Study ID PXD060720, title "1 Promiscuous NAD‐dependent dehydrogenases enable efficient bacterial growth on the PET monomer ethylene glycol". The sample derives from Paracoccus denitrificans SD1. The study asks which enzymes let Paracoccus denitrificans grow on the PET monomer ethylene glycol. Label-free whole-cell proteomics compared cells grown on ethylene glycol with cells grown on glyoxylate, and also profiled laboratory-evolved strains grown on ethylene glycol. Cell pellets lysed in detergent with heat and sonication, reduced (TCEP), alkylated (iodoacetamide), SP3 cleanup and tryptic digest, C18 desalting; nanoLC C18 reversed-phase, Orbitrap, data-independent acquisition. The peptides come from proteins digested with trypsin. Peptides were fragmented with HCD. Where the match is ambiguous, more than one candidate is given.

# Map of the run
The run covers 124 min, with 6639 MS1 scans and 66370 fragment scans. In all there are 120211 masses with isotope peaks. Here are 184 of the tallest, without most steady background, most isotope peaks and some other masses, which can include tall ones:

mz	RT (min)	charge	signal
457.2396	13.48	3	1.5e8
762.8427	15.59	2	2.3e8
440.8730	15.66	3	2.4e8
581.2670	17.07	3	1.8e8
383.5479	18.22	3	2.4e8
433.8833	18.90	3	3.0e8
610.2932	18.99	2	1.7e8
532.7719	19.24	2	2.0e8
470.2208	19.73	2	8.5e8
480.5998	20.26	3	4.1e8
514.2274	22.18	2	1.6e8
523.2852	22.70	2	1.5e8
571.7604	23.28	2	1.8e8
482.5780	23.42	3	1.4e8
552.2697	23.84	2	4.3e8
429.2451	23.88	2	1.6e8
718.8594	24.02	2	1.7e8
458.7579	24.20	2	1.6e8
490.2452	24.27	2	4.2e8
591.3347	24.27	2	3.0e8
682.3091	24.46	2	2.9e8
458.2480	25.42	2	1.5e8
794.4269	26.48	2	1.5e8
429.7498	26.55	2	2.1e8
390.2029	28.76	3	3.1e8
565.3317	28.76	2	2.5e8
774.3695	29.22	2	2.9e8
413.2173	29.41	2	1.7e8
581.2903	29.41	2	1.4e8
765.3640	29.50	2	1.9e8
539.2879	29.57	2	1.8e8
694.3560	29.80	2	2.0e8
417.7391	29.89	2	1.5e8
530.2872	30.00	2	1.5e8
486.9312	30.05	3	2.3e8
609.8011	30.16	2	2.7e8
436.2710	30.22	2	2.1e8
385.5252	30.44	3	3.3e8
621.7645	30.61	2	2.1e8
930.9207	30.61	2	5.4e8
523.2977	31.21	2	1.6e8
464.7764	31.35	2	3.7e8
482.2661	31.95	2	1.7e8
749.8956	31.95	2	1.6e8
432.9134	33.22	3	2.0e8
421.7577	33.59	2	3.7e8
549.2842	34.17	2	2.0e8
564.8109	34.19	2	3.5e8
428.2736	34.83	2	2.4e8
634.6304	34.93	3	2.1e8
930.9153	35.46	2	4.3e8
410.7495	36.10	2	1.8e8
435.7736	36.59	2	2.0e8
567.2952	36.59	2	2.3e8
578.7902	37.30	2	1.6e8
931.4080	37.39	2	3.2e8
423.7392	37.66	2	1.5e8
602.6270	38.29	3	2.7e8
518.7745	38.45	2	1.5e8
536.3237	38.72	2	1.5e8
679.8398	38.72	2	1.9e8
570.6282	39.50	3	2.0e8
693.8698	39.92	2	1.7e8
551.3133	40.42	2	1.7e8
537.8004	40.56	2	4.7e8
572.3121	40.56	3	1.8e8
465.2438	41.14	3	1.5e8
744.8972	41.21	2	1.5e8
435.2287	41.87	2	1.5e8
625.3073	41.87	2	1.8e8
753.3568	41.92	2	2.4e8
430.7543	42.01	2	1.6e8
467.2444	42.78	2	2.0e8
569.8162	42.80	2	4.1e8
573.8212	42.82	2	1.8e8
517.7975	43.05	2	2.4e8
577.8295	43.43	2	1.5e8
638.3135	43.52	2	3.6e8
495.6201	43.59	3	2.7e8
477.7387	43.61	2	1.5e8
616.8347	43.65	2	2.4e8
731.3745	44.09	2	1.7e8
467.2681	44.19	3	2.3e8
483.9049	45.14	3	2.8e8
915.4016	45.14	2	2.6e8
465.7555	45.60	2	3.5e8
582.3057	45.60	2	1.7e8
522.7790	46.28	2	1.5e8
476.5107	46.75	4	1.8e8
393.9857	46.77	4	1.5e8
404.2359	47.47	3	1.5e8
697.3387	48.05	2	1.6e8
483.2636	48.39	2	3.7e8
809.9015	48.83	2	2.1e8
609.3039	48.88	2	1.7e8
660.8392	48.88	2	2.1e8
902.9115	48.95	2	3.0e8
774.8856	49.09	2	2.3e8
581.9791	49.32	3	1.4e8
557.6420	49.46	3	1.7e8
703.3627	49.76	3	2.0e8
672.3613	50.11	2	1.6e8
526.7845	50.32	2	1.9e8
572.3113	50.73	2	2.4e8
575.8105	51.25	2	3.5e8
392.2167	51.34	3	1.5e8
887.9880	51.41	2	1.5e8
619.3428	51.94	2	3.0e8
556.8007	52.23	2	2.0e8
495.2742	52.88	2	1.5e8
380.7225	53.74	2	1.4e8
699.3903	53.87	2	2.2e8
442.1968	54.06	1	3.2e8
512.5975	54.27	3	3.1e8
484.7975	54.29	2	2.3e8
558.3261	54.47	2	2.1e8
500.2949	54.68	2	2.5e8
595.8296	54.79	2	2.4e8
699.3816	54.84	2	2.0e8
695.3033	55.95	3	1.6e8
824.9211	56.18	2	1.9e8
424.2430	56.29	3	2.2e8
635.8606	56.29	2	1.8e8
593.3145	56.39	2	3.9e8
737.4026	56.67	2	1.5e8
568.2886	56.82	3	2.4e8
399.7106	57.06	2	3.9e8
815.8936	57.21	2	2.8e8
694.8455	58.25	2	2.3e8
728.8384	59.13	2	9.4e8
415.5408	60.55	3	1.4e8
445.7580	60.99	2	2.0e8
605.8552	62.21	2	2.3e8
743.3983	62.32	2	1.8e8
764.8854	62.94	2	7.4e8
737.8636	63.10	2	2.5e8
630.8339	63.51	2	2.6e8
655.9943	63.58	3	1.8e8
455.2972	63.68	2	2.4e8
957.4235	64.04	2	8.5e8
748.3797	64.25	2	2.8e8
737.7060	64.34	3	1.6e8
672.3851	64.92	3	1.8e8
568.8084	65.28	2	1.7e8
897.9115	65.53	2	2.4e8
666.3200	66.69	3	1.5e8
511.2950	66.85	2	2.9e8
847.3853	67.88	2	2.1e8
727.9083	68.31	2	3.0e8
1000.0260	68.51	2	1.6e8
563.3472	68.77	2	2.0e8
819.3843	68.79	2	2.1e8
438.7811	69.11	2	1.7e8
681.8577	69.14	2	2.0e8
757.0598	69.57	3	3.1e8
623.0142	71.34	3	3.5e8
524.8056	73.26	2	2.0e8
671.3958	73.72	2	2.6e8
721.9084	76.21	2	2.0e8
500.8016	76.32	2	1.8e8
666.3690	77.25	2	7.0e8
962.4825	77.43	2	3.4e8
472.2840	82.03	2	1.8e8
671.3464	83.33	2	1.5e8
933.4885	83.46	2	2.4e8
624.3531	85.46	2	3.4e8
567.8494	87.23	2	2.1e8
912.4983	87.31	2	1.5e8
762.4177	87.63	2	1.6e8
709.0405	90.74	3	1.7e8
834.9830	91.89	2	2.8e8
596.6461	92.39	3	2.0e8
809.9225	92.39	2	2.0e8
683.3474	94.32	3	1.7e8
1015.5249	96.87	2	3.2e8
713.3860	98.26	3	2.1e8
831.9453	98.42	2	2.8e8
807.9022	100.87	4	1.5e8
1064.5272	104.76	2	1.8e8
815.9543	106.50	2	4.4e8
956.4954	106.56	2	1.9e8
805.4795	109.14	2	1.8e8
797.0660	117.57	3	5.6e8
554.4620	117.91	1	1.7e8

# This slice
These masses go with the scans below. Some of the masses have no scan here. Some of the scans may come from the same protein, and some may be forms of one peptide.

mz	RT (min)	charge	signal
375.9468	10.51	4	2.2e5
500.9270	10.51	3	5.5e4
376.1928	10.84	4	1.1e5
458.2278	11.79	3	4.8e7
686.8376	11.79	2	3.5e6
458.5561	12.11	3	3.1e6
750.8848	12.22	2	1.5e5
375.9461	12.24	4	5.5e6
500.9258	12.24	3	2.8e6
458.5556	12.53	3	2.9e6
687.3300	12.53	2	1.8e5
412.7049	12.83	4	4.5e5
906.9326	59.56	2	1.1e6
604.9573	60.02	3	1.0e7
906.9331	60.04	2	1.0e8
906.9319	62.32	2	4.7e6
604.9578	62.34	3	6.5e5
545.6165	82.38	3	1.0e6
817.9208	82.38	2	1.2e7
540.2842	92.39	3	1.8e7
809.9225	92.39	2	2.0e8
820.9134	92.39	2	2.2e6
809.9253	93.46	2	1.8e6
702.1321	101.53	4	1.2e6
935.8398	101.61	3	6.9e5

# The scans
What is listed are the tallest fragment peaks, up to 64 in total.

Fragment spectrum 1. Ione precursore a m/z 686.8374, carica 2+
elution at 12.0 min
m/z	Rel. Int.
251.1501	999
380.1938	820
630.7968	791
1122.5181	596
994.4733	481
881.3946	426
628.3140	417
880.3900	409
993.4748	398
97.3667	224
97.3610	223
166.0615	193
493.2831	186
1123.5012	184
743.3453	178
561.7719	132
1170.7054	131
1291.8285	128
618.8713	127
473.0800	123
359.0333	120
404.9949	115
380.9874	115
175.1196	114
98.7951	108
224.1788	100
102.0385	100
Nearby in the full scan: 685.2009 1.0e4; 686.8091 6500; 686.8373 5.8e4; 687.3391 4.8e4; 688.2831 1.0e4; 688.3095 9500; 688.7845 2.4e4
First choice: LHELHDNPGANR (confident)
From: Large ribosomal subunit protein uL15 (rplO, A1B047)
Fragment assignments: 175.1196 is y1, 251.1501 is b2, 380.1938 is b3, 493.2831 is b4, 561.7719 is y10(2+), 628.3140 is y6, 743.3453 is y7, 880.3900 is y8, 881.3946 is y8+i, 993.4748 is y9, 994.4733 is y9+i, 1122.5181 is y10

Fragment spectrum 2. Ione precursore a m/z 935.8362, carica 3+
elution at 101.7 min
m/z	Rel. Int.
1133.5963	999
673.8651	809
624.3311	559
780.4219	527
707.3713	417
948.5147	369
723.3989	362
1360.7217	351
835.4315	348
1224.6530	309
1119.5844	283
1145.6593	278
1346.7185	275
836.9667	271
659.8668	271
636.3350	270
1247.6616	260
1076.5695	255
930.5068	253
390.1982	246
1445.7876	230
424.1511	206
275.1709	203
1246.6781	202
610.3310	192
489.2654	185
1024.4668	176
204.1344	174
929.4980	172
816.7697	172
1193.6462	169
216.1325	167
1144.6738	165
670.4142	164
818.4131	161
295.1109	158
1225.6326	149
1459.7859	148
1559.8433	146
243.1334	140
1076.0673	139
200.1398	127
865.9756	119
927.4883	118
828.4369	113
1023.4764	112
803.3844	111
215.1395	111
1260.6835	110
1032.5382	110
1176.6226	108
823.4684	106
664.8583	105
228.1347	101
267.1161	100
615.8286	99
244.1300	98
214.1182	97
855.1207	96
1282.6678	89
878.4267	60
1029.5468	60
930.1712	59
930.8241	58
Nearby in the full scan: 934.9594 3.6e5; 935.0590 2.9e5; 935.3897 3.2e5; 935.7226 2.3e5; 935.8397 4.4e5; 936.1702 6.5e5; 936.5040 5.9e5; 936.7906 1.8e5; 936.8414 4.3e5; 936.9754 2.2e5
First choice: GFSKPNRLEFAVVNLGQLQAFVDAGK (confident)
From: Large ribosomal subunit protein uL15 (rplO, A1B047)
Fragment assignments: 200.1398 is internal NL-28, 204.1344 is y2, 214.1182 is internal VN, 215.1395 is internal LE-28, 216.1325 is internal SK, 228.1347 is internal NL, 243.1334 is internal LE, 275.1709 is y3, 390.1982 is y4, 489.2654 is y5, 610.3310 is internal PNRLE, 624.3311 is b11(2+), 636.3350 is y6, 664.8583 is b12-18(2+), 673.8651 is b12(2+), 707.3713 is y7, 723.3989 is b13(2+), 780.4219 is b14(2+), 835.4315 is y8, 836.9667 is b15(2+), 929.4980 is b17(2+), 930.1712 is parent-17(3+), 930.5068 is y9-18, 948.5147 is y9, 1029.5468 is b9, 1076.5695 is y10, 1133.5963 is y11, 1176.6226 is b10, 1193.6462 is y22(2+), 1246.6781 is y12, 1247.6616 is b11, 1346.7185 is b12, 1360.7217 is y13, 1445.7876 is b13, 1459.7859 is y14, 1559.8433 is b14

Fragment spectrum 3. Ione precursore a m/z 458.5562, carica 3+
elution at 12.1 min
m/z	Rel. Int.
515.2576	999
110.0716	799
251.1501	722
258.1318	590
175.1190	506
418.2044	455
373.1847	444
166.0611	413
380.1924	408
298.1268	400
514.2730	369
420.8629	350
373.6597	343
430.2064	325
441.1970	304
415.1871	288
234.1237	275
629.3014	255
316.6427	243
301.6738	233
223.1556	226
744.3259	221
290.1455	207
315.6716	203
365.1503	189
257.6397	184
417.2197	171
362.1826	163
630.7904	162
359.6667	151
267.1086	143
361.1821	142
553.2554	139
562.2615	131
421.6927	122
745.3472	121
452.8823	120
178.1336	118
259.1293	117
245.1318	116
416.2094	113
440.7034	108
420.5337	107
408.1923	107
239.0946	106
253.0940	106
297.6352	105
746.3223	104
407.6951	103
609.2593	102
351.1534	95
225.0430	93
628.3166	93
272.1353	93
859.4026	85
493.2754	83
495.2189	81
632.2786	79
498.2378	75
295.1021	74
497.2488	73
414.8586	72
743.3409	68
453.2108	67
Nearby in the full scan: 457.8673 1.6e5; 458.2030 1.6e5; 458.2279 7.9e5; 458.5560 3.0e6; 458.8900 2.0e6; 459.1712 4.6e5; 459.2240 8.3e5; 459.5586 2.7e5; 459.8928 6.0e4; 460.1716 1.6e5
Compared with scan 1, this peptide measures about 0.99 Da heavier. The peaks in common include scan 1's b2, b3, b4 and y1. Moved by the same mass, divided by the ion's charge: scan 1's y6 to 629.3014, y7 to 744.3259, y10(2+) to 562.2615.
First choice: LHELHDNPGAN[Deamidated]R (confident)
From: Large ribosomal subunit protein uL15 (rplO, A1B047)
Fragment assignments: 110.0716 is imm H, 175.1190 is y1, 223.1556 is a2, 251.1501 is b2, 253.0940 is internal HD, 258.1318 is y5(2+), 267.1086 is internal HE, 272.1353 is y2-18, 290.1455 is y2, 315.6716 is b5(2+), 361.1821 is y3, 362.1826 is b3-18, 373.1847 is b6(2+), 380.1924 is b3, 418.2044 is y4, 420.8629 is y11(3+), 421.6927 is b7-17(2+), 430.2064 is b7(2+), 441.1970 is y8(2+), 452.8823 is parent-17(3+), 493.2754 is b4, 495.2189 is internal ELHD, 515.2576 is y5, 553.2554 is y10-18(2+), 562.2615 is y10(2+), 629.3014 is y6, 630.7904 is y11(2+), 744.3259 is y7, 859.4026 is b7

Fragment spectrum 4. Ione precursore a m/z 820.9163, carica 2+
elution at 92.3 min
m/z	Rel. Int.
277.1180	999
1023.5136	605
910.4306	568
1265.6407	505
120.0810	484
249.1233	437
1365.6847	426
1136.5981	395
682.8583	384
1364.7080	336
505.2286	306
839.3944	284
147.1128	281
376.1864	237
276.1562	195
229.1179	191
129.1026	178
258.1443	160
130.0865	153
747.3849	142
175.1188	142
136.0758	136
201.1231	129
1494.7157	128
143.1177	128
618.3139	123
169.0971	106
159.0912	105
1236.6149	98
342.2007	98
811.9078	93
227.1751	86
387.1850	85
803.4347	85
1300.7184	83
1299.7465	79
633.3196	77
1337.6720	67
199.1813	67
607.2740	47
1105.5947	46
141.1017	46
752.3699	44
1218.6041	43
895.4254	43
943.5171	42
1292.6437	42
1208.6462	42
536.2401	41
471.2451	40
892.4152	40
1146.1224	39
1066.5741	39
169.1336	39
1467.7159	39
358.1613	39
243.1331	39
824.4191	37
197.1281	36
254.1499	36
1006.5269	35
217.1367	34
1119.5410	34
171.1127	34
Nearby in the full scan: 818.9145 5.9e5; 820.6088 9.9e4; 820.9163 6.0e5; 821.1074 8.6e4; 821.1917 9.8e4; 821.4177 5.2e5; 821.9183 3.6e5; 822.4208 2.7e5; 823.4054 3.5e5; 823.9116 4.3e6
First choice: no peptide assigned

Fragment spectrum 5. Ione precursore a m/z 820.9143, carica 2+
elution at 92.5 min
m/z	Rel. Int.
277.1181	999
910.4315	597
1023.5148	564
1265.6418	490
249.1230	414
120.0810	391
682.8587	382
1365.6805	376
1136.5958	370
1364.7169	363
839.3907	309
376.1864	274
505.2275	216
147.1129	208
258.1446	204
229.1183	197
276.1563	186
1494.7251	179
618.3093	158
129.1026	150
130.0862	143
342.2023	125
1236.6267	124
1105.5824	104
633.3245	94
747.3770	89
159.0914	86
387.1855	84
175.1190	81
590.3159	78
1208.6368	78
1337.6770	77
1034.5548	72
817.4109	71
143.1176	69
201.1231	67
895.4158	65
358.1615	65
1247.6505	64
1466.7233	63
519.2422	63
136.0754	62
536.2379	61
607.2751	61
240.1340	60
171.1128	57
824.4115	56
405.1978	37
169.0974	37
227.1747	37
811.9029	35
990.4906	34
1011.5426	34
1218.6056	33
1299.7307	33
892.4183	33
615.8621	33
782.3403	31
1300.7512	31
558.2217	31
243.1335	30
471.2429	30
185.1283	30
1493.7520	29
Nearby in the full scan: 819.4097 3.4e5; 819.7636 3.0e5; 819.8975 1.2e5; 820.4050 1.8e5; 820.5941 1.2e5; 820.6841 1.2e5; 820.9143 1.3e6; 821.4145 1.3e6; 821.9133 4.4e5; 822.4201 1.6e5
First choice: no peptide assigned

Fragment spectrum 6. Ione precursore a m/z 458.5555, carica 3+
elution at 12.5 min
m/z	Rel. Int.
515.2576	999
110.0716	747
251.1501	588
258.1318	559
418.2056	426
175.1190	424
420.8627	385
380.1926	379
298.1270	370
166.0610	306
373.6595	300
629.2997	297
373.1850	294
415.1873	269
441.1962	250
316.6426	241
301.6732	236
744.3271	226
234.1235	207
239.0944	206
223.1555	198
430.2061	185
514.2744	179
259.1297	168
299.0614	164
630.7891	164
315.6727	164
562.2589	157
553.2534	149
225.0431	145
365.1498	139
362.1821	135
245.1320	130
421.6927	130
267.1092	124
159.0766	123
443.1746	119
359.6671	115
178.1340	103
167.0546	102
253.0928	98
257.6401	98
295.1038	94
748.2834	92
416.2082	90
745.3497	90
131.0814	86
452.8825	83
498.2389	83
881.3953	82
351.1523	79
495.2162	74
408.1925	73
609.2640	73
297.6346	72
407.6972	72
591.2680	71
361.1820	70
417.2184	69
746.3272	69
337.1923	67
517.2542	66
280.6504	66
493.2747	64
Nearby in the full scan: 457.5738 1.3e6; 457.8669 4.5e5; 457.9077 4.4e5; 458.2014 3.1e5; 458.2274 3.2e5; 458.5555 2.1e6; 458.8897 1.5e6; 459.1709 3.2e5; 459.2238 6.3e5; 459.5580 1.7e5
Same precursor as scan 3 and at about the same time. The peaks in common include scan 3's y5, y5(2+), y6, y7, y8(2+), y10(2+), y11(2+) and y11(3+).
First choice: LHELHDNPGAN[Deamidated]R (confident)
From: Large ribosomal subunit protein uL15 (rplO, A1B047)
Fragment assignments: 110.0716 is imm H, 175.1190 is y1, 223.1555 is a2, 251.1501 is b2, 253.0928 is internal HD, 258.1318 is y5(2+), 267.1092 is internal HE, 315.6727 is b5(2+), 361.1820 is y3, 362.1821 is b3-18, 373.1850 is b6(2+), 380.1926 is b3, 418.2056 is y4, 420.8627 is y11(3+), 421.6927 is b7-17(2+), 430.2061 is b7(2+), 441.1962 is y8(2+), 452.8825 is parent-17(3+), 493.2747 is b4, 495.2162 is internal ELHD, 515.2576 is y5, 517.2542 is internal HELH, 553.2534 is y10-18(2+), 562.2589 is y10(2+), 591.2680 is b11-18(2+), 629.2997 is y6, 630.7891 is y11(2+), 744.3271 is y7

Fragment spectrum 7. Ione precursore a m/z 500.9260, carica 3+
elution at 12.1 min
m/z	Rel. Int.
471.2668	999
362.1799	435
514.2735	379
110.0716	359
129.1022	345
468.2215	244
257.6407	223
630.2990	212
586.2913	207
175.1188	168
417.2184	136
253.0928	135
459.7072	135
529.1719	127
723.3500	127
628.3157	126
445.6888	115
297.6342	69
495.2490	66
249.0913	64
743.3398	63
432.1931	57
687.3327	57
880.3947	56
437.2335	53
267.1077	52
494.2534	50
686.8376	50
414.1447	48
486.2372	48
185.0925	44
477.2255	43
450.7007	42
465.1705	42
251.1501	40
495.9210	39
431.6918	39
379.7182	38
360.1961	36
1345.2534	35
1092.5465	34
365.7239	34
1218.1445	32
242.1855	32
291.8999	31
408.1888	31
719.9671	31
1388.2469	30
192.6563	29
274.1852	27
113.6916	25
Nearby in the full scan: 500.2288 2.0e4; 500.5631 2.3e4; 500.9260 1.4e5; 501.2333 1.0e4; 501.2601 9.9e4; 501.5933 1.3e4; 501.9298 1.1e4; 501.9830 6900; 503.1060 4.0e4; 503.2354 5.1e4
Relative to scan 1, this peptide measures about 128.10 Da heavier. The peaks in common include scan 1's y1, y6, y7 and y8.
First choice: KLHELHDNPGANR (confident)
From: Large ribosomal subunit protein uL15 (rplO, A1B047)
Fragment assignments: 110.0716 is imm H, 175.1188 is y1, 242.1855 is b2, 257.6407 is y5(2+), 360.1961 is y3, 379.7182 is b6(2+), 417.2184 is y4, 431.6918 is y8-18(2+), 432.1931 is y8-17(2+), 437.2335 is b7(2+), 494.2534 is b8(2+), 495.2490 is parent-17(3+), 514.2735 is y5, 628.3157 is y6, 630.2990 is y11(2+), 686.8376 is y12(2+), 743.3398 is y7, 880.3947 is y8

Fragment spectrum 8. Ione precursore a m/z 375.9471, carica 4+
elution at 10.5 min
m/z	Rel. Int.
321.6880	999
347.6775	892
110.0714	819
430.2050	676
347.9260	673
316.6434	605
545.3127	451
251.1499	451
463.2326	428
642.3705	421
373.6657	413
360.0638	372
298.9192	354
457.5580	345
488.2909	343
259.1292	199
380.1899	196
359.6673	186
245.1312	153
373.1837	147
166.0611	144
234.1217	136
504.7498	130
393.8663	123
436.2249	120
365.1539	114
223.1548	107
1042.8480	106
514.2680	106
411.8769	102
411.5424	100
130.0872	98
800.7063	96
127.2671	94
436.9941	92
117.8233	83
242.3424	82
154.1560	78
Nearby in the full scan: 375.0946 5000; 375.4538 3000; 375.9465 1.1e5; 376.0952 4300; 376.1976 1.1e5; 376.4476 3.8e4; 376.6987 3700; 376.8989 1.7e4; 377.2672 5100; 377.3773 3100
Against scan 3, this peptide measures about 127.11 Da heavier. The peaks in common include scan 3's b2, b3, b6(2+) and b7(2+). Shifted by that mass, divided by the ion's charge: that scan's y3 to 488.2909 (y4 here), y4 to 545.3127 (y5 here), y5 to 642.3705 (y6 here), y5(2+) to 321.6880 (y6(2+) here), y8(2+) to 504.7498 (y9(2+) here).
First choice: LHELHDNPGANRK (confident)
From: Large ribosomal subunit protein uL15 (rplO, A1B047)
Fragment assignments: 110.0714 is imm H, 130.0872 is y1-17, 223.1548 is a2, 251.1499 is b2, 321.6880 is y6(2+), 347.6775 is y12(4+), 347.9260 is y12(4+)+i, 373.1837 is b6(2+), 380.1899 is b3, 430.2050 is b7(2+), 436.2249 is y8(2+), 463.2326 is y12(3+), 488.2909 is y4, 504.7498 is y9(2+), 545.3127 is y5, 642.3705 is y6

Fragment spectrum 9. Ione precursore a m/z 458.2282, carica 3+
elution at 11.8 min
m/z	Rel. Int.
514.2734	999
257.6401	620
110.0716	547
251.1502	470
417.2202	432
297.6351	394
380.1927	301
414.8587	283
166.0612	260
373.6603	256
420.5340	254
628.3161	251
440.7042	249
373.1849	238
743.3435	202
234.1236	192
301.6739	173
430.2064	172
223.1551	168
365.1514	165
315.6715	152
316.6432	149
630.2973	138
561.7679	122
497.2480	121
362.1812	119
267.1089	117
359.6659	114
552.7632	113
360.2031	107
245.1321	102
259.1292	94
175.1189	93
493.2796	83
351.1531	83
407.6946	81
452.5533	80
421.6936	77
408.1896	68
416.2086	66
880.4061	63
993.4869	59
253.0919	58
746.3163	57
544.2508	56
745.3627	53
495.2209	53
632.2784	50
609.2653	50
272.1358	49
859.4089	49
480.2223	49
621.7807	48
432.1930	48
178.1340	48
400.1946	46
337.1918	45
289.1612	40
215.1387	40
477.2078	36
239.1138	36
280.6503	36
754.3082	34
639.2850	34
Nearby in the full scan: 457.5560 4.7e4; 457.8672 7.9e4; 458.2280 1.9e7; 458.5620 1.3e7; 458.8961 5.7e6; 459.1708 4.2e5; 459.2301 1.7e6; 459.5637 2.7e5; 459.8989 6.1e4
Same neutral mass as scan 1, at another charge and at about the same time. Shared peaks include that scan's b3, b4, y1, y6, y7, y8, y9 and y10(2+).
First choice: LHELHDNPGANR (confident)
From: Large ribosomal subunit protein uL15 (rplO, A1B047)
Fragment assignments: 110.0716 is imm H, 175.1189 is y1, 223.1551 is a2, 239.1138 is internal HE-28, 251.1502 is b2, 253.0919 is internal HD, 257.6401 is y5(2+), 267.1089 is internal HE, 272.1358 is y2-17, 289.1612 is y2, 315.6715 is b5(2+), 360.2031 is y3, 362.1812 is b3-18, 373.1849 is b6(2+), 380.1927 is b3, 400.1946 is y4-17, 417.2202 is y4, 420.5340 is y11(3+), 421.6936 is b7-17(2+), 430.2064 is b7(2+), 432.1930 is y8-17(2+), 440.7042 is y8(2+), 452.5533 is parent-17(3+), 480.2223 is internal LHDN, 493.2796 is b4, 495.2209 is internal ELHD, 497.2480 is y9(2+), 514.2734 is y5, 552.7632 is y10-18(2+), 561.7679 is y10(2+), 621.7807 is y11-17(2+), 628.3161 is y6, 630.2973 is y11(2+), 743.3435 is y7, 745.3627 is b6, 859.4089 is b7, 880.4061 is y8, 993.4869 is y9

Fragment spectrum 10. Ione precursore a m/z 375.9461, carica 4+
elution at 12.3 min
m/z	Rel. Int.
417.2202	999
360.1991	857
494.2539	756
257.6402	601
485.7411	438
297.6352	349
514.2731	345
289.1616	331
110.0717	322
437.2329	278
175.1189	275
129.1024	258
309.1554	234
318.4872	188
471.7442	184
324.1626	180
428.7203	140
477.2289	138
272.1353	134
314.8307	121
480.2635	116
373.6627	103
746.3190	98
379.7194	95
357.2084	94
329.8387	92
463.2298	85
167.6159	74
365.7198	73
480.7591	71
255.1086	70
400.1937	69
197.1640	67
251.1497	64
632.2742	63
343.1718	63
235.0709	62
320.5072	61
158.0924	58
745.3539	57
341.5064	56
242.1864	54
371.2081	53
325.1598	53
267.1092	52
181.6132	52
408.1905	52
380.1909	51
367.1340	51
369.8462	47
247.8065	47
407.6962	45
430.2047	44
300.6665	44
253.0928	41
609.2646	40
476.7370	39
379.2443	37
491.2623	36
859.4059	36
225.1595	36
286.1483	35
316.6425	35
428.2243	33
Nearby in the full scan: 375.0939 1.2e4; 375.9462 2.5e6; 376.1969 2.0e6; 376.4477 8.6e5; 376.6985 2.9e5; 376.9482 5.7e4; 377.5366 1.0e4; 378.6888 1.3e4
The same neutral mass as scan 7, at another charge and at about the same time. The peaks in common include scan 7's b6(2+), b7(2+), b8(2+), y1, y3, y4, y5 and y5(2+).
First choice: KLHELHDNPGANR (confident)
From: Large ribosomal subunit protein uL15 (rplO, A1B047)
Fragment assignments: 110.0717 is imm H, 158.0924 is y1-17, 175.1189 is y1, 181.6132 is b3-17(2+), 225.1595 is b2-17, 242.1864 is b2, 251.1497 is internal LH, 253.0928 is internal HD, 257.6402 is y5(2+), 267.1092 is internal HE, 272.1353 is y2-17, 289.1616 is y2, 329.8387 is b8(3+), 343.1718 is y3-17, 360.1991 is y3, 367.1340 is internal HDN, 371.2081 is b6-17(2+), 379.2443 is b3, 379.7194 is b6(2+), 380.1909 is internal LHE, 400.1937 is y4-17, 417.2202 is y4, 428.2243 is b7-18(2+), 428.7203 is b7-17(2+), 437.2329 is b7(2+), 485.7411 is b8-17(2+), 491.2623 is b4-17, 494.2539 is b8(2+), 514.2731 is y5

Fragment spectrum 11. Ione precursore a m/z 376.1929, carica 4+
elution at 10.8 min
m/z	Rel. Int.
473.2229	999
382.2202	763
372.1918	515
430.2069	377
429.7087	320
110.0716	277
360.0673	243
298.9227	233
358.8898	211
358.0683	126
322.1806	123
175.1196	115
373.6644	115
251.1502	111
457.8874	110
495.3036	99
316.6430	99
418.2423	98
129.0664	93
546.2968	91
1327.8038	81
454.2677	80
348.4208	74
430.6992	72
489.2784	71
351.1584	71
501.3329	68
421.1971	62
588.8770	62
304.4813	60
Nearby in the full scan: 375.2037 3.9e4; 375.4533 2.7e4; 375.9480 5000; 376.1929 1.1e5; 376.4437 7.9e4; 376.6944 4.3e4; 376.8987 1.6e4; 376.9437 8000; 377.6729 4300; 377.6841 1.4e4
Compared with scan 8, the neutral mass is about 0.98 Da heavier. Recurring here: that scan's b2 and b7(2+). Shifted by that mass, divided by the ion's charge: that scan's y4 to 489.2784, y5 to 546.2968, y6(2+) to 322.1806.
First choice: LHELHDNPGAN[Deamidated]RK (leaning)
From: Large ribosomal subunit protein uL15 (rplO, A1B047), if the peptide is right
Fragment assignments: 110.0716 is imm H, 251.1502 is b2, 322.1806 is y6(2+), 418.2423 is y3, 421.1971 is b7-18(2+), 430.2069 is b7(2+), 489.2784 is y4, 546.2968 is y5

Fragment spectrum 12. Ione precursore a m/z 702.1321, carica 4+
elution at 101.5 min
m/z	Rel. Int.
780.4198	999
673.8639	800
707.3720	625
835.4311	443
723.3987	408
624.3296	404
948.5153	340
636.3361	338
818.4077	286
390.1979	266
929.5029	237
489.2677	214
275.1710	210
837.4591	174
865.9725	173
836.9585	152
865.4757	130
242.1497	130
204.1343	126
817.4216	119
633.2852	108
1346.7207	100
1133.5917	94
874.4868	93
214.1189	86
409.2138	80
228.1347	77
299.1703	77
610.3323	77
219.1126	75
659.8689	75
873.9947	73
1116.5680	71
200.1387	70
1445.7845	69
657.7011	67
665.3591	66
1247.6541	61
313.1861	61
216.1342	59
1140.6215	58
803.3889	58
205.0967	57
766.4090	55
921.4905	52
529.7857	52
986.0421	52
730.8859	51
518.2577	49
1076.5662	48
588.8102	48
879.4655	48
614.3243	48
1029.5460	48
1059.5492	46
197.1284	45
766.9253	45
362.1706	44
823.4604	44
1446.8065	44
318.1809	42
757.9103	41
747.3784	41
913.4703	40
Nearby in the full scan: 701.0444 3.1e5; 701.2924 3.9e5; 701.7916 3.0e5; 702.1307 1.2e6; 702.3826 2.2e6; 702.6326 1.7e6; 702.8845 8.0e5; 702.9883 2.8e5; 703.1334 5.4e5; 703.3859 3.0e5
Same neutral mass as scan 2, in a different charge state and at about the same time. The peaks in common include scan 2's y4, y5, y6, y7, y8, y9, y10 and y11.
First choice: GFSKPNRLEFAVVNLGQLQAFVDAGK (confident)
From: Large ribosomal subunit protein uL15 (rplO, A1B047)
Fragment assignments: 200.1387 is internal NL-28, 204.1343 is y2, 205.0967 is b2, 214.1189 is internal VN, 216.1342 is internal SK, 219.1126 is internal FA, 228.1347 is internal NL, 242.1497 is internal QL, 275.1710 is y3, 299.1703 is internal LGQ, 313.1861 is internal SKP, 318.1809 is internal FAV, 362.1706 is internal FVD, 390.1979 is y4, 409.2138 is y8-18(2+), 489.2677 is y5, 529.7857 is y10-18(2+), 588.8102 is b10(2+), 610.3323 is internal PNRLE, 624.3296 is b11(2+), 636.3361 is y6, 657.7011 is b18(3+), 673.8639 is b12(2+), 707.3720 is y7, 723.3987 is b13(2+), 780.4198 is b14(2+), 817.4216 is y8-18, 818.4077 is y8-17, 835.4311 is y8, 836.9585 is b15(2+), 837.4591 is b15(2+)+i, 865.4757 is b16(2+), 865.9725 is b16(2+)+i, 929.5029 is b17(2+), 948.5153 is y9, 986.0421 is b18(2+), 1029.5460 is b9, 1059.5492 is y10-17, 1076.5662 is y10, 1116.5680 is y11-17, 1133.5917 is y11, 1247.6541 is b11, 1346.7207 is b12, 1445.7845 is b13

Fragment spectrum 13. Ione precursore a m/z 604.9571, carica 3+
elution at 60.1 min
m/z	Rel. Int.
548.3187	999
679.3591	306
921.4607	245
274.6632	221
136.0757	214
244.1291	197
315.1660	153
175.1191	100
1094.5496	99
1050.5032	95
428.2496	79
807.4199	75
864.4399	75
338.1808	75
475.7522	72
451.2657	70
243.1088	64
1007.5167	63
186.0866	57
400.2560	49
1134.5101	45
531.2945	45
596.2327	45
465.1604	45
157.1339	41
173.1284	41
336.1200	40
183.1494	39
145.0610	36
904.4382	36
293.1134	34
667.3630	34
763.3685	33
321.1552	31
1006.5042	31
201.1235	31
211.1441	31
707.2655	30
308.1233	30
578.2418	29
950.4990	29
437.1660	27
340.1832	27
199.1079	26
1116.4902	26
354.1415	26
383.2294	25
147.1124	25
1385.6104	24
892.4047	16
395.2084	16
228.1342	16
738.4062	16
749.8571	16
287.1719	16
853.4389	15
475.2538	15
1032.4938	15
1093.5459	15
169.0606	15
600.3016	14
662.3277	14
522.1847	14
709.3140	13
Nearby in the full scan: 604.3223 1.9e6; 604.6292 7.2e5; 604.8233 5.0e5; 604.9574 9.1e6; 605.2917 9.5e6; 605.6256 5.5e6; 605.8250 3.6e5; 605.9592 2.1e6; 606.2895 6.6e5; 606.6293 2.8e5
First choice: SGVALN[Deamidated]GYEGGQMPLYR (fairly confident)
From: Large ribosomal subunit protein uL15 (rplO, A1B047)
Fragment assignments: 136.0757 is imm Y, 145.0610 is b2, 175.1191 is y1, 183.1494 is internal PL-28, 186.0866 is internal GQ, 211.1441 is internal PL, 228.1342 is internal GVA, 243.1088 is internal GGQ, 244.1291 is b3, 274.6632 is y4(2+), 287.1719 is a4, 293.1134 is internal YE, 315.1660 is b4, 321.1552 is y2-17, 336.1200 is internal N[Deamidated]GY, 338.1808 is y2, 340.1832 is y5(2+), 400.2560 is a5, 428.2496 is b5, 451.2657 is y3, 465.1604 is internal N[Deamidated]GYE, 531.2945 is y4-17, 548.3187 is y4, 600.3016 is b7, 662.3277 is y5-17, 679.3591 is y5, 749.8571 is y13(2+), 763.3685 is b8, 807.4199 is y6, 864.4399 is y7, 892.4047 is b9, 904.4382 is y8-17, 921.4607 is y8, 1032.4938 is y9-18, 1050.5032 is y9, 1116.4902 is b12-18, 1134.5101 is b12, 1385.6104 is y12

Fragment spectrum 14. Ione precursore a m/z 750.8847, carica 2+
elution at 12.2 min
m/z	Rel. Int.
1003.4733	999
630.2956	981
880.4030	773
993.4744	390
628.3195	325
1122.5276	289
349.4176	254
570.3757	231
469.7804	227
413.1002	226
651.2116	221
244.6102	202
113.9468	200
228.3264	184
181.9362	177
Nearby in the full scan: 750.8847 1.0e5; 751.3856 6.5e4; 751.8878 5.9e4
Same neutral mass as scan 7, in a different charge state and at about the same time. The peaks in common include scan 7's y6, y8 and y11(2+).
First choice: KLHELHDNPGANR (fairly confident)
From: Large ribosomal subunit protein uL15 (rplO, A1B047)
Fragment assignments: 628.3195 is y6, 630.2956 is y11(2+), 880.4030 is y8, 993.4744 is y9, 1122.5276 is y10

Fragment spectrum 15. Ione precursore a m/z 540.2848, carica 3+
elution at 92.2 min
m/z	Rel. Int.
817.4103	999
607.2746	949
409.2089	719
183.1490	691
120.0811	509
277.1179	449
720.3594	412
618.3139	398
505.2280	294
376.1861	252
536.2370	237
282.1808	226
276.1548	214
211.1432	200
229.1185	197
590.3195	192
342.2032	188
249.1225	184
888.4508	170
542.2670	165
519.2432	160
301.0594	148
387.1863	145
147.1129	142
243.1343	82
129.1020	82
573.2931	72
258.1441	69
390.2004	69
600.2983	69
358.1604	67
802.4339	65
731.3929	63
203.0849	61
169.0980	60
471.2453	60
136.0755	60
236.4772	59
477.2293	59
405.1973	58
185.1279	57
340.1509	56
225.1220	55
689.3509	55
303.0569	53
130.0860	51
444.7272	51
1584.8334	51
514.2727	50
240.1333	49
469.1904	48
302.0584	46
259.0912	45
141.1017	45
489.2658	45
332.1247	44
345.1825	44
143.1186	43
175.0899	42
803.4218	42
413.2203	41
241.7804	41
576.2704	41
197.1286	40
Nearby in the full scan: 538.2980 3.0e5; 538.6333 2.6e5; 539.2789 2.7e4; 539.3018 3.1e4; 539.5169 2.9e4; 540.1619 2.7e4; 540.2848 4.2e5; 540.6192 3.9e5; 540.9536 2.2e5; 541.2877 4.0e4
First choice: FEVELIAPIAMEEK (confident)
From: Elongation factor Tu (tuf1, A1B002)
Fragment assignments: 120.0811 is imm F, 129.1020 is y1-18, 130.0860 is y1-17, 141.1017 is internal AP-28, 147.1129 is y1, 169.0980 is internal AP, 175.0899 is internal AM-28, 183.1490 is internal PI-28, 185.1279 is internal IA, 203.0849 is internal AM, 211.1432 is internal PI, 225.1220 is internal EL-18, 229.1185 is internal EV, 243.1343 is internal EL, 249.1225 is a2, 258.1441 is y2-18, 259.0912 is internal EE, 276.1548 is y2, 277.1179 is b2, 282.1808 is internal IAP, 332.1247 is internal AME, 340.1509 is internal EVE-18, 342.2032 is internal VEL, 358.1604 is internal EVE, 376.1861 is b3, 387.1863 is y3-18, 405.1973 is y3, 409.2089 is y7(2+), 413.2203 is internal PIAM, 444.7272 is y8(2+), 471.2453 is internal EVEL, 505.2280 is b4, 536.2370 is y4, 542.2670 is internal PIAME, 590.3195 is a5, 600.2983 is b5-18, 607.2746 is y5, 618.3139 is b5, 720.3594 is y6, 731.3929 is b6, 802.4339 is b7, 817.4103 is y7, 888.4508 is y8

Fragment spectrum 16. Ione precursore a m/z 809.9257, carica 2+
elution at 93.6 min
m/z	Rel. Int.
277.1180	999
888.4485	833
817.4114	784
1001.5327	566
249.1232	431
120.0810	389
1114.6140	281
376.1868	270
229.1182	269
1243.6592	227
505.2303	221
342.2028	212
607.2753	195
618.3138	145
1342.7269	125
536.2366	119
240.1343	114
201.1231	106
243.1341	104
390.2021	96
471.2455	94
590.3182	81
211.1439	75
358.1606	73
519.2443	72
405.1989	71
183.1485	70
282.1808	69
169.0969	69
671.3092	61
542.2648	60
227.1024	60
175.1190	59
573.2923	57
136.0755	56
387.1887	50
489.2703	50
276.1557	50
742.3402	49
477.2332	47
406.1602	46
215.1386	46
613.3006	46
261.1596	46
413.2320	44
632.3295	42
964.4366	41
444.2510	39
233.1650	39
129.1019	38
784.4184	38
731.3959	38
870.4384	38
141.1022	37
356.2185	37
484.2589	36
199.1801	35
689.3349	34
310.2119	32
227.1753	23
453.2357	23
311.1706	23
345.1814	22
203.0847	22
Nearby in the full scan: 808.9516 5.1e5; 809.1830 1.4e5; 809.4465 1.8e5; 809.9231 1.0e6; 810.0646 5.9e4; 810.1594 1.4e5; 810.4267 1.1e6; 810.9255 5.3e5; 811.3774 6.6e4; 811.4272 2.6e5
Same neutral mass as scan 15, in a different charge state. Recurring here: that scan's b5, b6, y2, y3, y4, y5, y7 and y8.
First choice: FEVELIAPIAMEEK (confident)
From: Elongation factor Tu (tuf1, A1B002)
Fragment assignments: 120.0810 is imm F, 129.1019 is y1-18, 141.1022 is internal AP-28, 169.0969 is internal AP, 183.1485 is internal PI-28, 199.1801 is internal LI-28, 201.1231 is internal EV-28, 203.0847 is internal AM, 211.1439 is internal PI, 215.1386 is internal EL-28, 227.1753 is internal LI, 229.1182 is internal EV, 243.1341 is internal EL, 249.1232 is a2, 276.1557 is y2, 277.1180 is b2, 282.1808 is internal IAP, 342.2028 is internal VEL, 356.2185 is internal ELI, 358.1606 is internal EVE, 376.1868 is b3, 387.1887 is y3-18, 405.1989 is y3, 471.2455 is internal EVEL, 477.2332 is a4, 505.2303 is b4, 536.2366 is y4, 542.2648 is internal PIAME, 590.3182 is a5, 607.2753 is y5, 618.3138 is b5, 671.3092 is internal PIAMEE, 731.3959 is b6, 784.4184 is b7-18, 817.4114 is y7, 870.4384 is y8-18, 888.4485 is y8, 1001.5327 is y9, 1114.6140 is y10, 1243.6592 is y11, 1342.7269 is y12

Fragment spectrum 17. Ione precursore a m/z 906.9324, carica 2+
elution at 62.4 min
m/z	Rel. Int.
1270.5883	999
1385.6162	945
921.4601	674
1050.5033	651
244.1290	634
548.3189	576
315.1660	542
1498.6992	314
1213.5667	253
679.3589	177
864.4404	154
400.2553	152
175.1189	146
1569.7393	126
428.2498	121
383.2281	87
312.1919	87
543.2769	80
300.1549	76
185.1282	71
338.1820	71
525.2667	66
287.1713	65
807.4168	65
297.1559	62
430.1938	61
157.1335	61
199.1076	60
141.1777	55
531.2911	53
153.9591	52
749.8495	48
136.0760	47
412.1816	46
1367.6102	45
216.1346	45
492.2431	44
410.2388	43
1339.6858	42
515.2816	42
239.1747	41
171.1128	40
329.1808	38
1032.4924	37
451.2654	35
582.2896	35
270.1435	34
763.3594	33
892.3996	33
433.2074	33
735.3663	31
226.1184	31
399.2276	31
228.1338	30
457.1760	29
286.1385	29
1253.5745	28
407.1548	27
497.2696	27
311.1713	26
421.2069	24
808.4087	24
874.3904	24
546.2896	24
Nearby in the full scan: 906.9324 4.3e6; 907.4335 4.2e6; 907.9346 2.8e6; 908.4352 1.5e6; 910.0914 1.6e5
The same neutral mass as scan 13, at another charge, but 2 min later. The peaks in common include scan 13's y4, y5, y6, y7, y8, y9, y12 and y13(2+).
First choice: SGVALN[Deamidated]GYEGGQMPLYR (confident)
From: Large ribosomal subunit protein uL15 (rplO, A1B047)
Fragment assignments: 136.0760 is imm Y, 157.1335 is internal AL-28, 171.1128 is internal VA, 175.1189 is y1, 185.1282 is internal AL, 216.1346 is a3, 226.1184 is b3-18, 228.1338 is internal GVA, 244.1290 is b3, 286.1385 is internal LN[Deamidated]G, 287.1713 is a4, 297.1559 is b4-18, 300.1549 is internal ALN[Deamidated], 315.1660 is b4, 338.1820 is y2, 400.2553 is a5, 407.1548 is internal GYEG, 410.2388 is b5-18, 428.2498 is b5, 451.2654 is y3, 515.2816 is a6, 525.2667 is b6-18, 531.2911 is y4-17, 543.2769 is b6, 548.3189 is y4, 582.2896 is b7-18, 679.3589 is y5, 735.3663 is a8, 749.8495 is y13(2+), 763.3594 is b8, 807.4168 is y6, 864.4404 is y7, 874.3904 is b9-18, 892.3996 is b9, 921.4601 is y8, 1032.4924 is y9-18, 1050.5033 is y9, 1213.5667 is y10, 1270.5883 is y11, 1367.6102 is y12-18, 1385.6162 is y12, 1498.6992 is y13, 1569.7393 is y14

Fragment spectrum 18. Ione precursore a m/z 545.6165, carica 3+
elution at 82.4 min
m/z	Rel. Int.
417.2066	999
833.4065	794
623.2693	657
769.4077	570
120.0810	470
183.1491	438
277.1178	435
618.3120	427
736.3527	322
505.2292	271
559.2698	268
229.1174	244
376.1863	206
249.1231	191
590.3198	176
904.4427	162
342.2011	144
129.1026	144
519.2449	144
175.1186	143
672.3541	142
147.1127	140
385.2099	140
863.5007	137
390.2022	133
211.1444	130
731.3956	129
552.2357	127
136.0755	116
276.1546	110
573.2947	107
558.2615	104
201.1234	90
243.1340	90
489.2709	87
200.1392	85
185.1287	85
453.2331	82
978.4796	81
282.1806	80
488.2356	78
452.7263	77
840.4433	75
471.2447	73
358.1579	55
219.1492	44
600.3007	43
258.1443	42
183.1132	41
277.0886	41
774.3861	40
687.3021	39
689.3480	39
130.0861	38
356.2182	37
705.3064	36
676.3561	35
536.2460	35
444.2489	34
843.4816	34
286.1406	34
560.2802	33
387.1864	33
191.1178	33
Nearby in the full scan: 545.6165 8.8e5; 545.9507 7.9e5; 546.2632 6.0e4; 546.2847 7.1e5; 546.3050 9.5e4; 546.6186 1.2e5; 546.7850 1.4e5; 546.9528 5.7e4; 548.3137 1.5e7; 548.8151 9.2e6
Relative to scan 16, the neutral mass is about 15.99 Da heavier. Shared peaks include scan 16's b2, b3, b4, b5, b6 and y2. Moved by the same mass: scan 16's y4 to 552.2357, y5 to 623.2693, y7 to 833.4065, y8 to 904.4427.
First choice: FEVELIAPIAM[Oxidation]EEK (confident)
From: Elongation factor Tu (tuf1, A1B002)
Fragment assignments: 120.0810 is imm F, 129.1026 is y1-18, 130.0861 is y1-17, 147.1127 is y1, 183.1491 is internal PI-28, 185.1287 is internal IA, 201.1234 is internal EV-28, 211.1444 is internal PI, 229.1174 is internal EV, 243.1340 is internal EL, 249.1231 is a2, 258.1443 is y2-18, 276.1546 is y2, 277.1178 is b2, 282.1806 is internal IAP, 342.2011 is internal VEL, 356.2182 is internal ELI, 358.1579 is internal EVE, 376.1863 is b3, 385.2099 is y7-64(2+), 387.1864 is y3-18, 417.2066 is y7(2+), 452.7263 is y8(2+), 471.2447 is internal EVEL, 488.2356 is y4-64, 505.2292 is b4, 552.2357 is y4, 558.2615 is internal PIAM[Oxidation]E, 559.2698 is y5-64, 590.3198 is a5, 600.3007 is b5-18, 618.3120 is b5, 623.2693 is y5, 672.3541 is y6-64, 687.3021 is internal PIAM[Oxidation]EE, 731.3956 is b6, 736.3527 is y6, 769.4077 is y7-64, 833.4065 is y7, 840.4433 is y8-64, 904.4427 is y8

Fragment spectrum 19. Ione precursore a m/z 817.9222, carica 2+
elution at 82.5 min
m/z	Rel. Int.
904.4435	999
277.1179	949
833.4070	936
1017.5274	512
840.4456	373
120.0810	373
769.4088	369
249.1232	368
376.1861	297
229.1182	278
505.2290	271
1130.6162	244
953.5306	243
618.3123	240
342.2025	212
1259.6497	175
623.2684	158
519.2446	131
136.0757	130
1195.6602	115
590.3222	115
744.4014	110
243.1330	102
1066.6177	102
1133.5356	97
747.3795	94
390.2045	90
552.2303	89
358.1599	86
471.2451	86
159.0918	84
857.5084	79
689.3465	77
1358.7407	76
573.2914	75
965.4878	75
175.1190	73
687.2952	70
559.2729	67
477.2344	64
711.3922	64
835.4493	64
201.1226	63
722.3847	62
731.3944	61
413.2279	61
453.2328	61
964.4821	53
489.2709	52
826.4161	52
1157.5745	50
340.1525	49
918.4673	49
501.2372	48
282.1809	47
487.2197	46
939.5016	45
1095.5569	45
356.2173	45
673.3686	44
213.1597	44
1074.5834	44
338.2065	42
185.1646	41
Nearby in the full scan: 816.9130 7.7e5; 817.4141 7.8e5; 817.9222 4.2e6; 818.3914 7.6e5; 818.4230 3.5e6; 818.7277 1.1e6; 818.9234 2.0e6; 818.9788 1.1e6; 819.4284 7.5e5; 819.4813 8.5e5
Same neutral mass as scan 18, in a different charge state and at about the same time. Recurring here: scan 18's b3, b4, b5, b6, y4, y5, y7 and y8.
First choice: FEVELIAPIAM[Oxidation]EEK (confident)
From: Elongation factor Tu (tuf1, A1B002)
Fragment assignments: 120.0810 is imm F, 201.1226 is internal EV-28, 229.1182 is internal EV, 243.1330 is internal EL, 249.1232 is a2, 277.1179 is b2, 282.1809 is internal IAP, 338.2065 is internal ELI-18, 340.1525 is internal EVE-18, 342.2025 is internal VEL, 356.2173 is internal ELI, 358.1599 is internal EVE, 376.1861 is b3, 471.2451 is internal EVEL, 477.2344 is a4, 487.2197 is b4-18, 505.2290 is b4, 552.2303 is y4, 559.2729 is y5-64, 590.3222 is a5, 618.3123 is b5, 623.2684 is y5, 731.3944 is b6, 769.4088 is y7-64, 833.4070 is y7, 840.4456 is y8-64, 904.4435 is y8, 953.5306 is y9-64, 1017.5274 is y9, 1066.6177 is y10-64, 1130.6162 is y10, 1195.6602 is y11-64, 1259.6497 is y11

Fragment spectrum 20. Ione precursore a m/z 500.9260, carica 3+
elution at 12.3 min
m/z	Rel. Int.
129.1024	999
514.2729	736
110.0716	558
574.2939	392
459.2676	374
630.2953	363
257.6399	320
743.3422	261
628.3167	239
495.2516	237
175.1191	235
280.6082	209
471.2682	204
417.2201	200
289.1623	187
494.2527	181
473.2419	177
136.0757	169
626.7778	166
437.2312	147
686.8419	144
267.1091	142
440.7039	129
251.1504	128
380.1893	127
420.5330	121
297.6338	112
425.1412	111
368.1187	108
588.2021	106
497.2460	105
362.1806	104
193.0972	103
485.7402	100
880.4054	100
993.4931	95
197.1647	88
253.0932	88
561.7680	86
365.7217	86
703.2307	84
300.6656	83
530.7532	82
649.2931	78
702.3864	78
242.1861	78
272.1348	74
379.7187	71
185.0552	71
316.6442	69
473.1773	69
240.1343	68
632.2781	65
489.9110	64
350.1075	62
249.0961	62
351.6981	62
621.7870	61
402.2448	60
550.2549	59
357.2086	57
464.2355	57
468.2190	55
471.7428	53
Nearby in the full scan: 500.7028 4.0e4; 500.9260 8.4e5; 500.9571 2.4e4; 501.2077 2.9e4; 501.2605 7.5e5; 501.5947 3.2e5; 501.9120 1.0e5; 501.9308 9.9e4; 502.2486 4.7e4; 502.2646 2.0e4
The same precursor as scan 7 and at about the same time. Shared peaks include scan 7's y4, y5, y5(2+), y6, y7, y8, y11(2+) and y12(2+).
First choice: KLHELHDNPGANR (confident)
From: Large ribosomal subunit protein uL15 (rplO, A1B047)
Fragment assignments: 110.0716 is imm H, 175.1191 is y1, 242.1861 is b2, 249.0961 is internal HE-18, 251.1504 is internal LH, 253.0932 is internal HD, 257.6399 is y5(2+), 267.1091 is internal HE, 272.1348 is y2-17, 289.1623 is y2, 362.1806 is internal LHE-18, 379.7187 is b6(2+), 380.1893 is internal LHE, 417.2201 is y4, 420.5330 is y11(3+), 437.2312 is b7(2+), 440.7039 is y8(2+), 485.7402 is b8-17(2+), 494.2527 is b8(2+), 495.2516 is parent-17(3+), 497.2460 is y9(2+), 514.2729 is y5, 561.7680 is y10(2+), 621.7870 is y11-17(2+), 628.3167 is y6, 630.2953 is y11(2+), 686.8419 is y12(2+), 743.3422 is y7, 880.4054 is y8, 993.4931 is y9

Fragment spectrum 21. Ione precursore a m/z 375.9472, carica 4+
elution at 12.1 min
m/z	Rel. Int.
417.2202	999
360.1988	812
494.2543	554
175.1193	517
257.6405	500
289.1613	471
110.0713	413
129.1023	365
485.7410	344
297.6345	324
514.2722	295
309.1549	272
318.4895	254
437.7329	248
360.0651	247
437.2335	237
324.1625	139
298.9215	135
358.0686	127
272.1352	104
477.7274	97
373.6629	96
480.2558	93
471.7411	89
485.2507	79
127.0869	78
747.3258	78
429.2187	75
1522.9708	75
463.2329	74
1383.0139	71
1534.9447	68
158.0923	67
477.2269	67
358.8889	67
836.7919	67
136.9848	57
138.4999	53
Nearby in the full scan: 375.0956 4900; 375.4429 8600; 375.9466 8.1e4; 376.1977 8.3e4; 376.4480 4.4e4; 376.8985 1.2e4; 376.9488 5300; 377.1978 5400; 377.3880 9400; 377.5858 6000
Same neutral mass as scan 7, at another charge and at about the same time. Shared peaks include scan 7's b7(2+), b8(2+), y1, y3, y4, y5 and y5(2+).
First choice: KLHELHDNPGANR (confident)
From: Large ribosomal subunit protein uL15 (rplO, A1B047)
Fragment assignments: 110.0713 is imm H, 127.0869 is b3(3+), 158.0923 is y1-17, 175.1193 is y1, 257.6405 is y5(2+), 272.1352 is y2-17, 289.1613 is y2, 360.1988 is y3, 417.2202 is y4, 437.2335 is b7(2+), 437.7329 is b7(2+)+i, 485.2507 is b8-18(2+), 485.7410 is b8-17(2+), 494.2543 is b8(2+), 514.2722 is y5

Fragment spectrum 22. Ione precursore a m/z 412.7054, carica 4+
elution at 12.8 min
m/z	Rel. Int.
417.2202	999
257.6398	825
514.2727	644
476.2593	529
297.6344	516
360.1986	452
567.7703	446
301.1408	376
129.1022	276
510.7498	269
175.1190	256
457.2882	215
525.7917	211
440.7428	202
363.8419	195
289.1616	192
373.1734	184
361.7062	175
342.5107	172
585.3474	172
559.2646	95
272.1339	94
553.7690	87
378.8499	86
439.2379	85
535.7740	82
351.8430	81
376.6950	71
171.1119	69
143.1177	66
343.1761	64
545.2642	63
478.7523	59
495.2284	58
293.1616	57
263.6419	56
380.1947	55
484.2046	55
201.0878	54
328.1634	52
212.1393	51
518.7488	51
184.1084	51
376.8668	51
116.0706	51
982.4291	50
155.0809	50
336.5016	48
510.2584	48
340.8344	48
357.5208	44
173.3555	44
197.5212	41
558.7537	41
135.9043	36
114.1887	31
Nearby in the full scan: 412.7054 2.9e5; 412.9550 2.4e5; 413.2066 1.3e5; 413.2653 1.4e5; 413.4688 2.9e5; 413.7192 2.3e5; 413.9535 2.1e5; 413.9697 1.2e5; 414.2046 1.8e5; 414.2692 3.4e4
Relative to scan 21, the neutral mass is about 147.03 Da heavier. The peaks in common include scan 21's y1, y2, y3, y4, y5 and y5(2+). Moved by the same mass, divided by the ion's charge: that scan's b7(2+) to 510.7498 (b8(2+) here), b8(2+) to 567.7703 (b9(2+) here).
First choice: M[Oxidation]KLHELHDNPGANR (confident)
From: Large ribosomal subunit protein uL15 (rplO, A1B047)
Fragment assignments: 155.0809 is internal PG, 175.1190 is y1, 212.1393 is b2-64, 257.6398 is y5(2+), 263.6419 is b4(2+), 272.1339 is y2-17, 289.1616 is y2, 328.1634 is b5(2+), 340.8344 is b8(3+), 343.1761 is y3-17, 360.1986 is y3, 378.8499 is b9(3+), 380.1947 is internal LHE, 417.2202 is y4, 510.7498 is b8(2+), 514.2727 is y5, 567.7703 is b9(2+)

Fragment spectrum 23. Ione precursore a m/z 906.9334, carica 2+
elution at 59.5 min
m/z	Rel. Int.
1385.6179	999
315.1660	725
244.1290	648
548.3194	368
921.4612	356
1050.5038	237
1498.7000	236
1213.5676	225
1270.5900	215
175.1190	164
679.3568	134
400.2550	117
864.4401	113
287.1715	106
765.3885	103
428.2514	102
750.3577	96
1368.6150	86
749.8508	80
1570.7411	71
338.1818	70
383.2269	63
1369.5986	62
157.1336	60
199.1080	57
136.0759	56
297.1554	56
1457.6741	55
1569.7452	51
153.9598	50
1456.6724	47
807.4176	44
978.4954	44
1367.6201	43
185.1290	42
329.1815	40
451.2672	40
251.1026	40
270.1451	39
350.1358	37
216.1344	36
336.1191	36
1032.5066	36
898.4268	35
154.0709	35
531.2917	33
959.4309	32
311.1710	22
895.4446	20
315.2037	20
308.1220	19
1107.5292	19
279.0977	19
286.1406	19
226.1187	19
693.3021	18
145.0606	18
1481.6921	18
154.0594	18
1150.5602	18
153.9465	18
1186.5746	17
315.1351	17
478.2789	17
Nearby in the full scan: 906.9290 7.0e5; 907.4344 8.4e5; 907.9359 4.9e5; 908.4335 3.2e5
Same precursor as scan 17, but 3 min earlier. Recurring here: that scan's y8, y9, y10, y11, y12, y13, y13(2+) and y14.
First choice: SGVALN[Deamidated]GYEGGQMPLYR (confident)
From: Large ribosomal subunit protein uL15 (rplO, A1B047)
Fragment assignments: 136.0759 is imm Y, 145.0606 is b2, 157.1336 is internal AL-28, 175.1190 is y1, 185.1290 is internal AL, 216.1344 is a3, 226.1187 is b3-18, 244.1290 is b3, 286.1406 is internal LN[Deamidated]G, 287.1715 is a4, 297.1554 is b4-18, 315.1660 is b4, 336.1191 is internal N[Deamidated]GY, 338.1818 is y2, 350.1358 is internal GYE, 400.2550 is a5, 428.2514 is b5, 451.2672 is y3, 531.2917 is y4-17, 548.3194 is y4, 679.3568 is y5, 749.8508 is y13(2+), 750.3577 is y13(2+)+i, 807.4176 is y6, 864.4401 is y7, 898.4268 is parent-17(2+), 921.4612 is y8, 1050.5038 is y9, 1213.5676 is y10, 1270.5900 is y11, 1385.6179 is y12, 1457.6741 is b15-18, 1498.7000 is y13, 1569.7452 is y14, 1570.7411 is y14+i

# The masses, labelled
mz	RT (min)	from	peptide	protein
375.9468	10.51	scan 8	LHELHDNPGANRK	rplO
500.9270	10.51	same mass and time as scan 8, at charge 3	LHELHDNPGANRK	rplO
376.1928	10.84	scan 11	LHELHDNPGAN[Deamidated]RK (uncertain)	rplO, if the peptide is right
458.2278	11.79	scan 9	LHELHDNPGANR	rplO
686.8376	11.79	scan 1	LHELHDNPGANR	rplO
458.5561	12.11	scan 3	LHELHDNPGAN[Deamidated]R	rplO
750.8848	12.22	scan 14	KLHELHDNPGANR	rplO
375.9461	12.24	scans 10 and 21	KLHELHDNPGANR	rplO
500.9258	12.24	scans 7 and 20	KLHELHDNPGANR	rplO
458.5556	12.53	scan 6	LHELHDNPGAN[Deamidated]R	rplO
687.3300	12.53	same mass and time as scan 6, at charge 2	LHELHDNPGAN[Deamidated]R	rplO
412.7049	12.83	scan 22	M[Oxidation]KLHELHDNPGANR	rplO
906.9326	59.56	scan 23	SGVALN[Deamidated]GYEGGQMPLYR	rplO
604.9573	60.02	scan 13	SGVALN[Deamidated]GYEGGQMPLYR	rplO
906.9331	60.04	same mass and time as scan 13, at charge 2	SGVALN[Deamidated]GYEGGQMPLYR	rplO
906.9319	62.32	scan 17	SGVALN[Deamidated]GYEGGQMPLYR	rplO
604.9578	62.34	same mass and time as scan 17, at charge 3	SGVALN[Deamidated]GYEGGQMPLYR	rplO
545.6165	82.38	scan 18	FEVELIAPIAM[Oxidation]EEK	tuf1
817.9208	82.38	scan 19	FEVELIAPIAM[Oxidation]EEK	tuf1
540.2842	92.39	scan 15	FEVELIAPIAMEEK	tuf1
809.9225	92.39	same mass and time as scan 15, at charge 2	FEVELIAPIAMEEK	tuf1
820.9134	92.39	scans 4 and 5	unknown	-
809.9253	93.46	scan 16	FEVELIAPIAMEEK	tuf1
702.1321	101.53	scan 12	GFSKPNRLEFAVVNLGQLQAFVDAGK	rplO
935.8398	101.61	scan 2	GFSKPNRLEFAVVNLGQLQAFVDAGK	rplO

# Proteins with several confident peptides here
- Scans 1, 2, 3, 6, 7, 8, 9, 10, 12, 13, 14, 17, 20, 21, 22 and 23: 6 peptides of Large ribosomal subunit protein uL15 (rplO, A1B047). These scans cover residues 1-15, 42-58 and 64-89 of its 161 residues. Scan 11 may belong here too.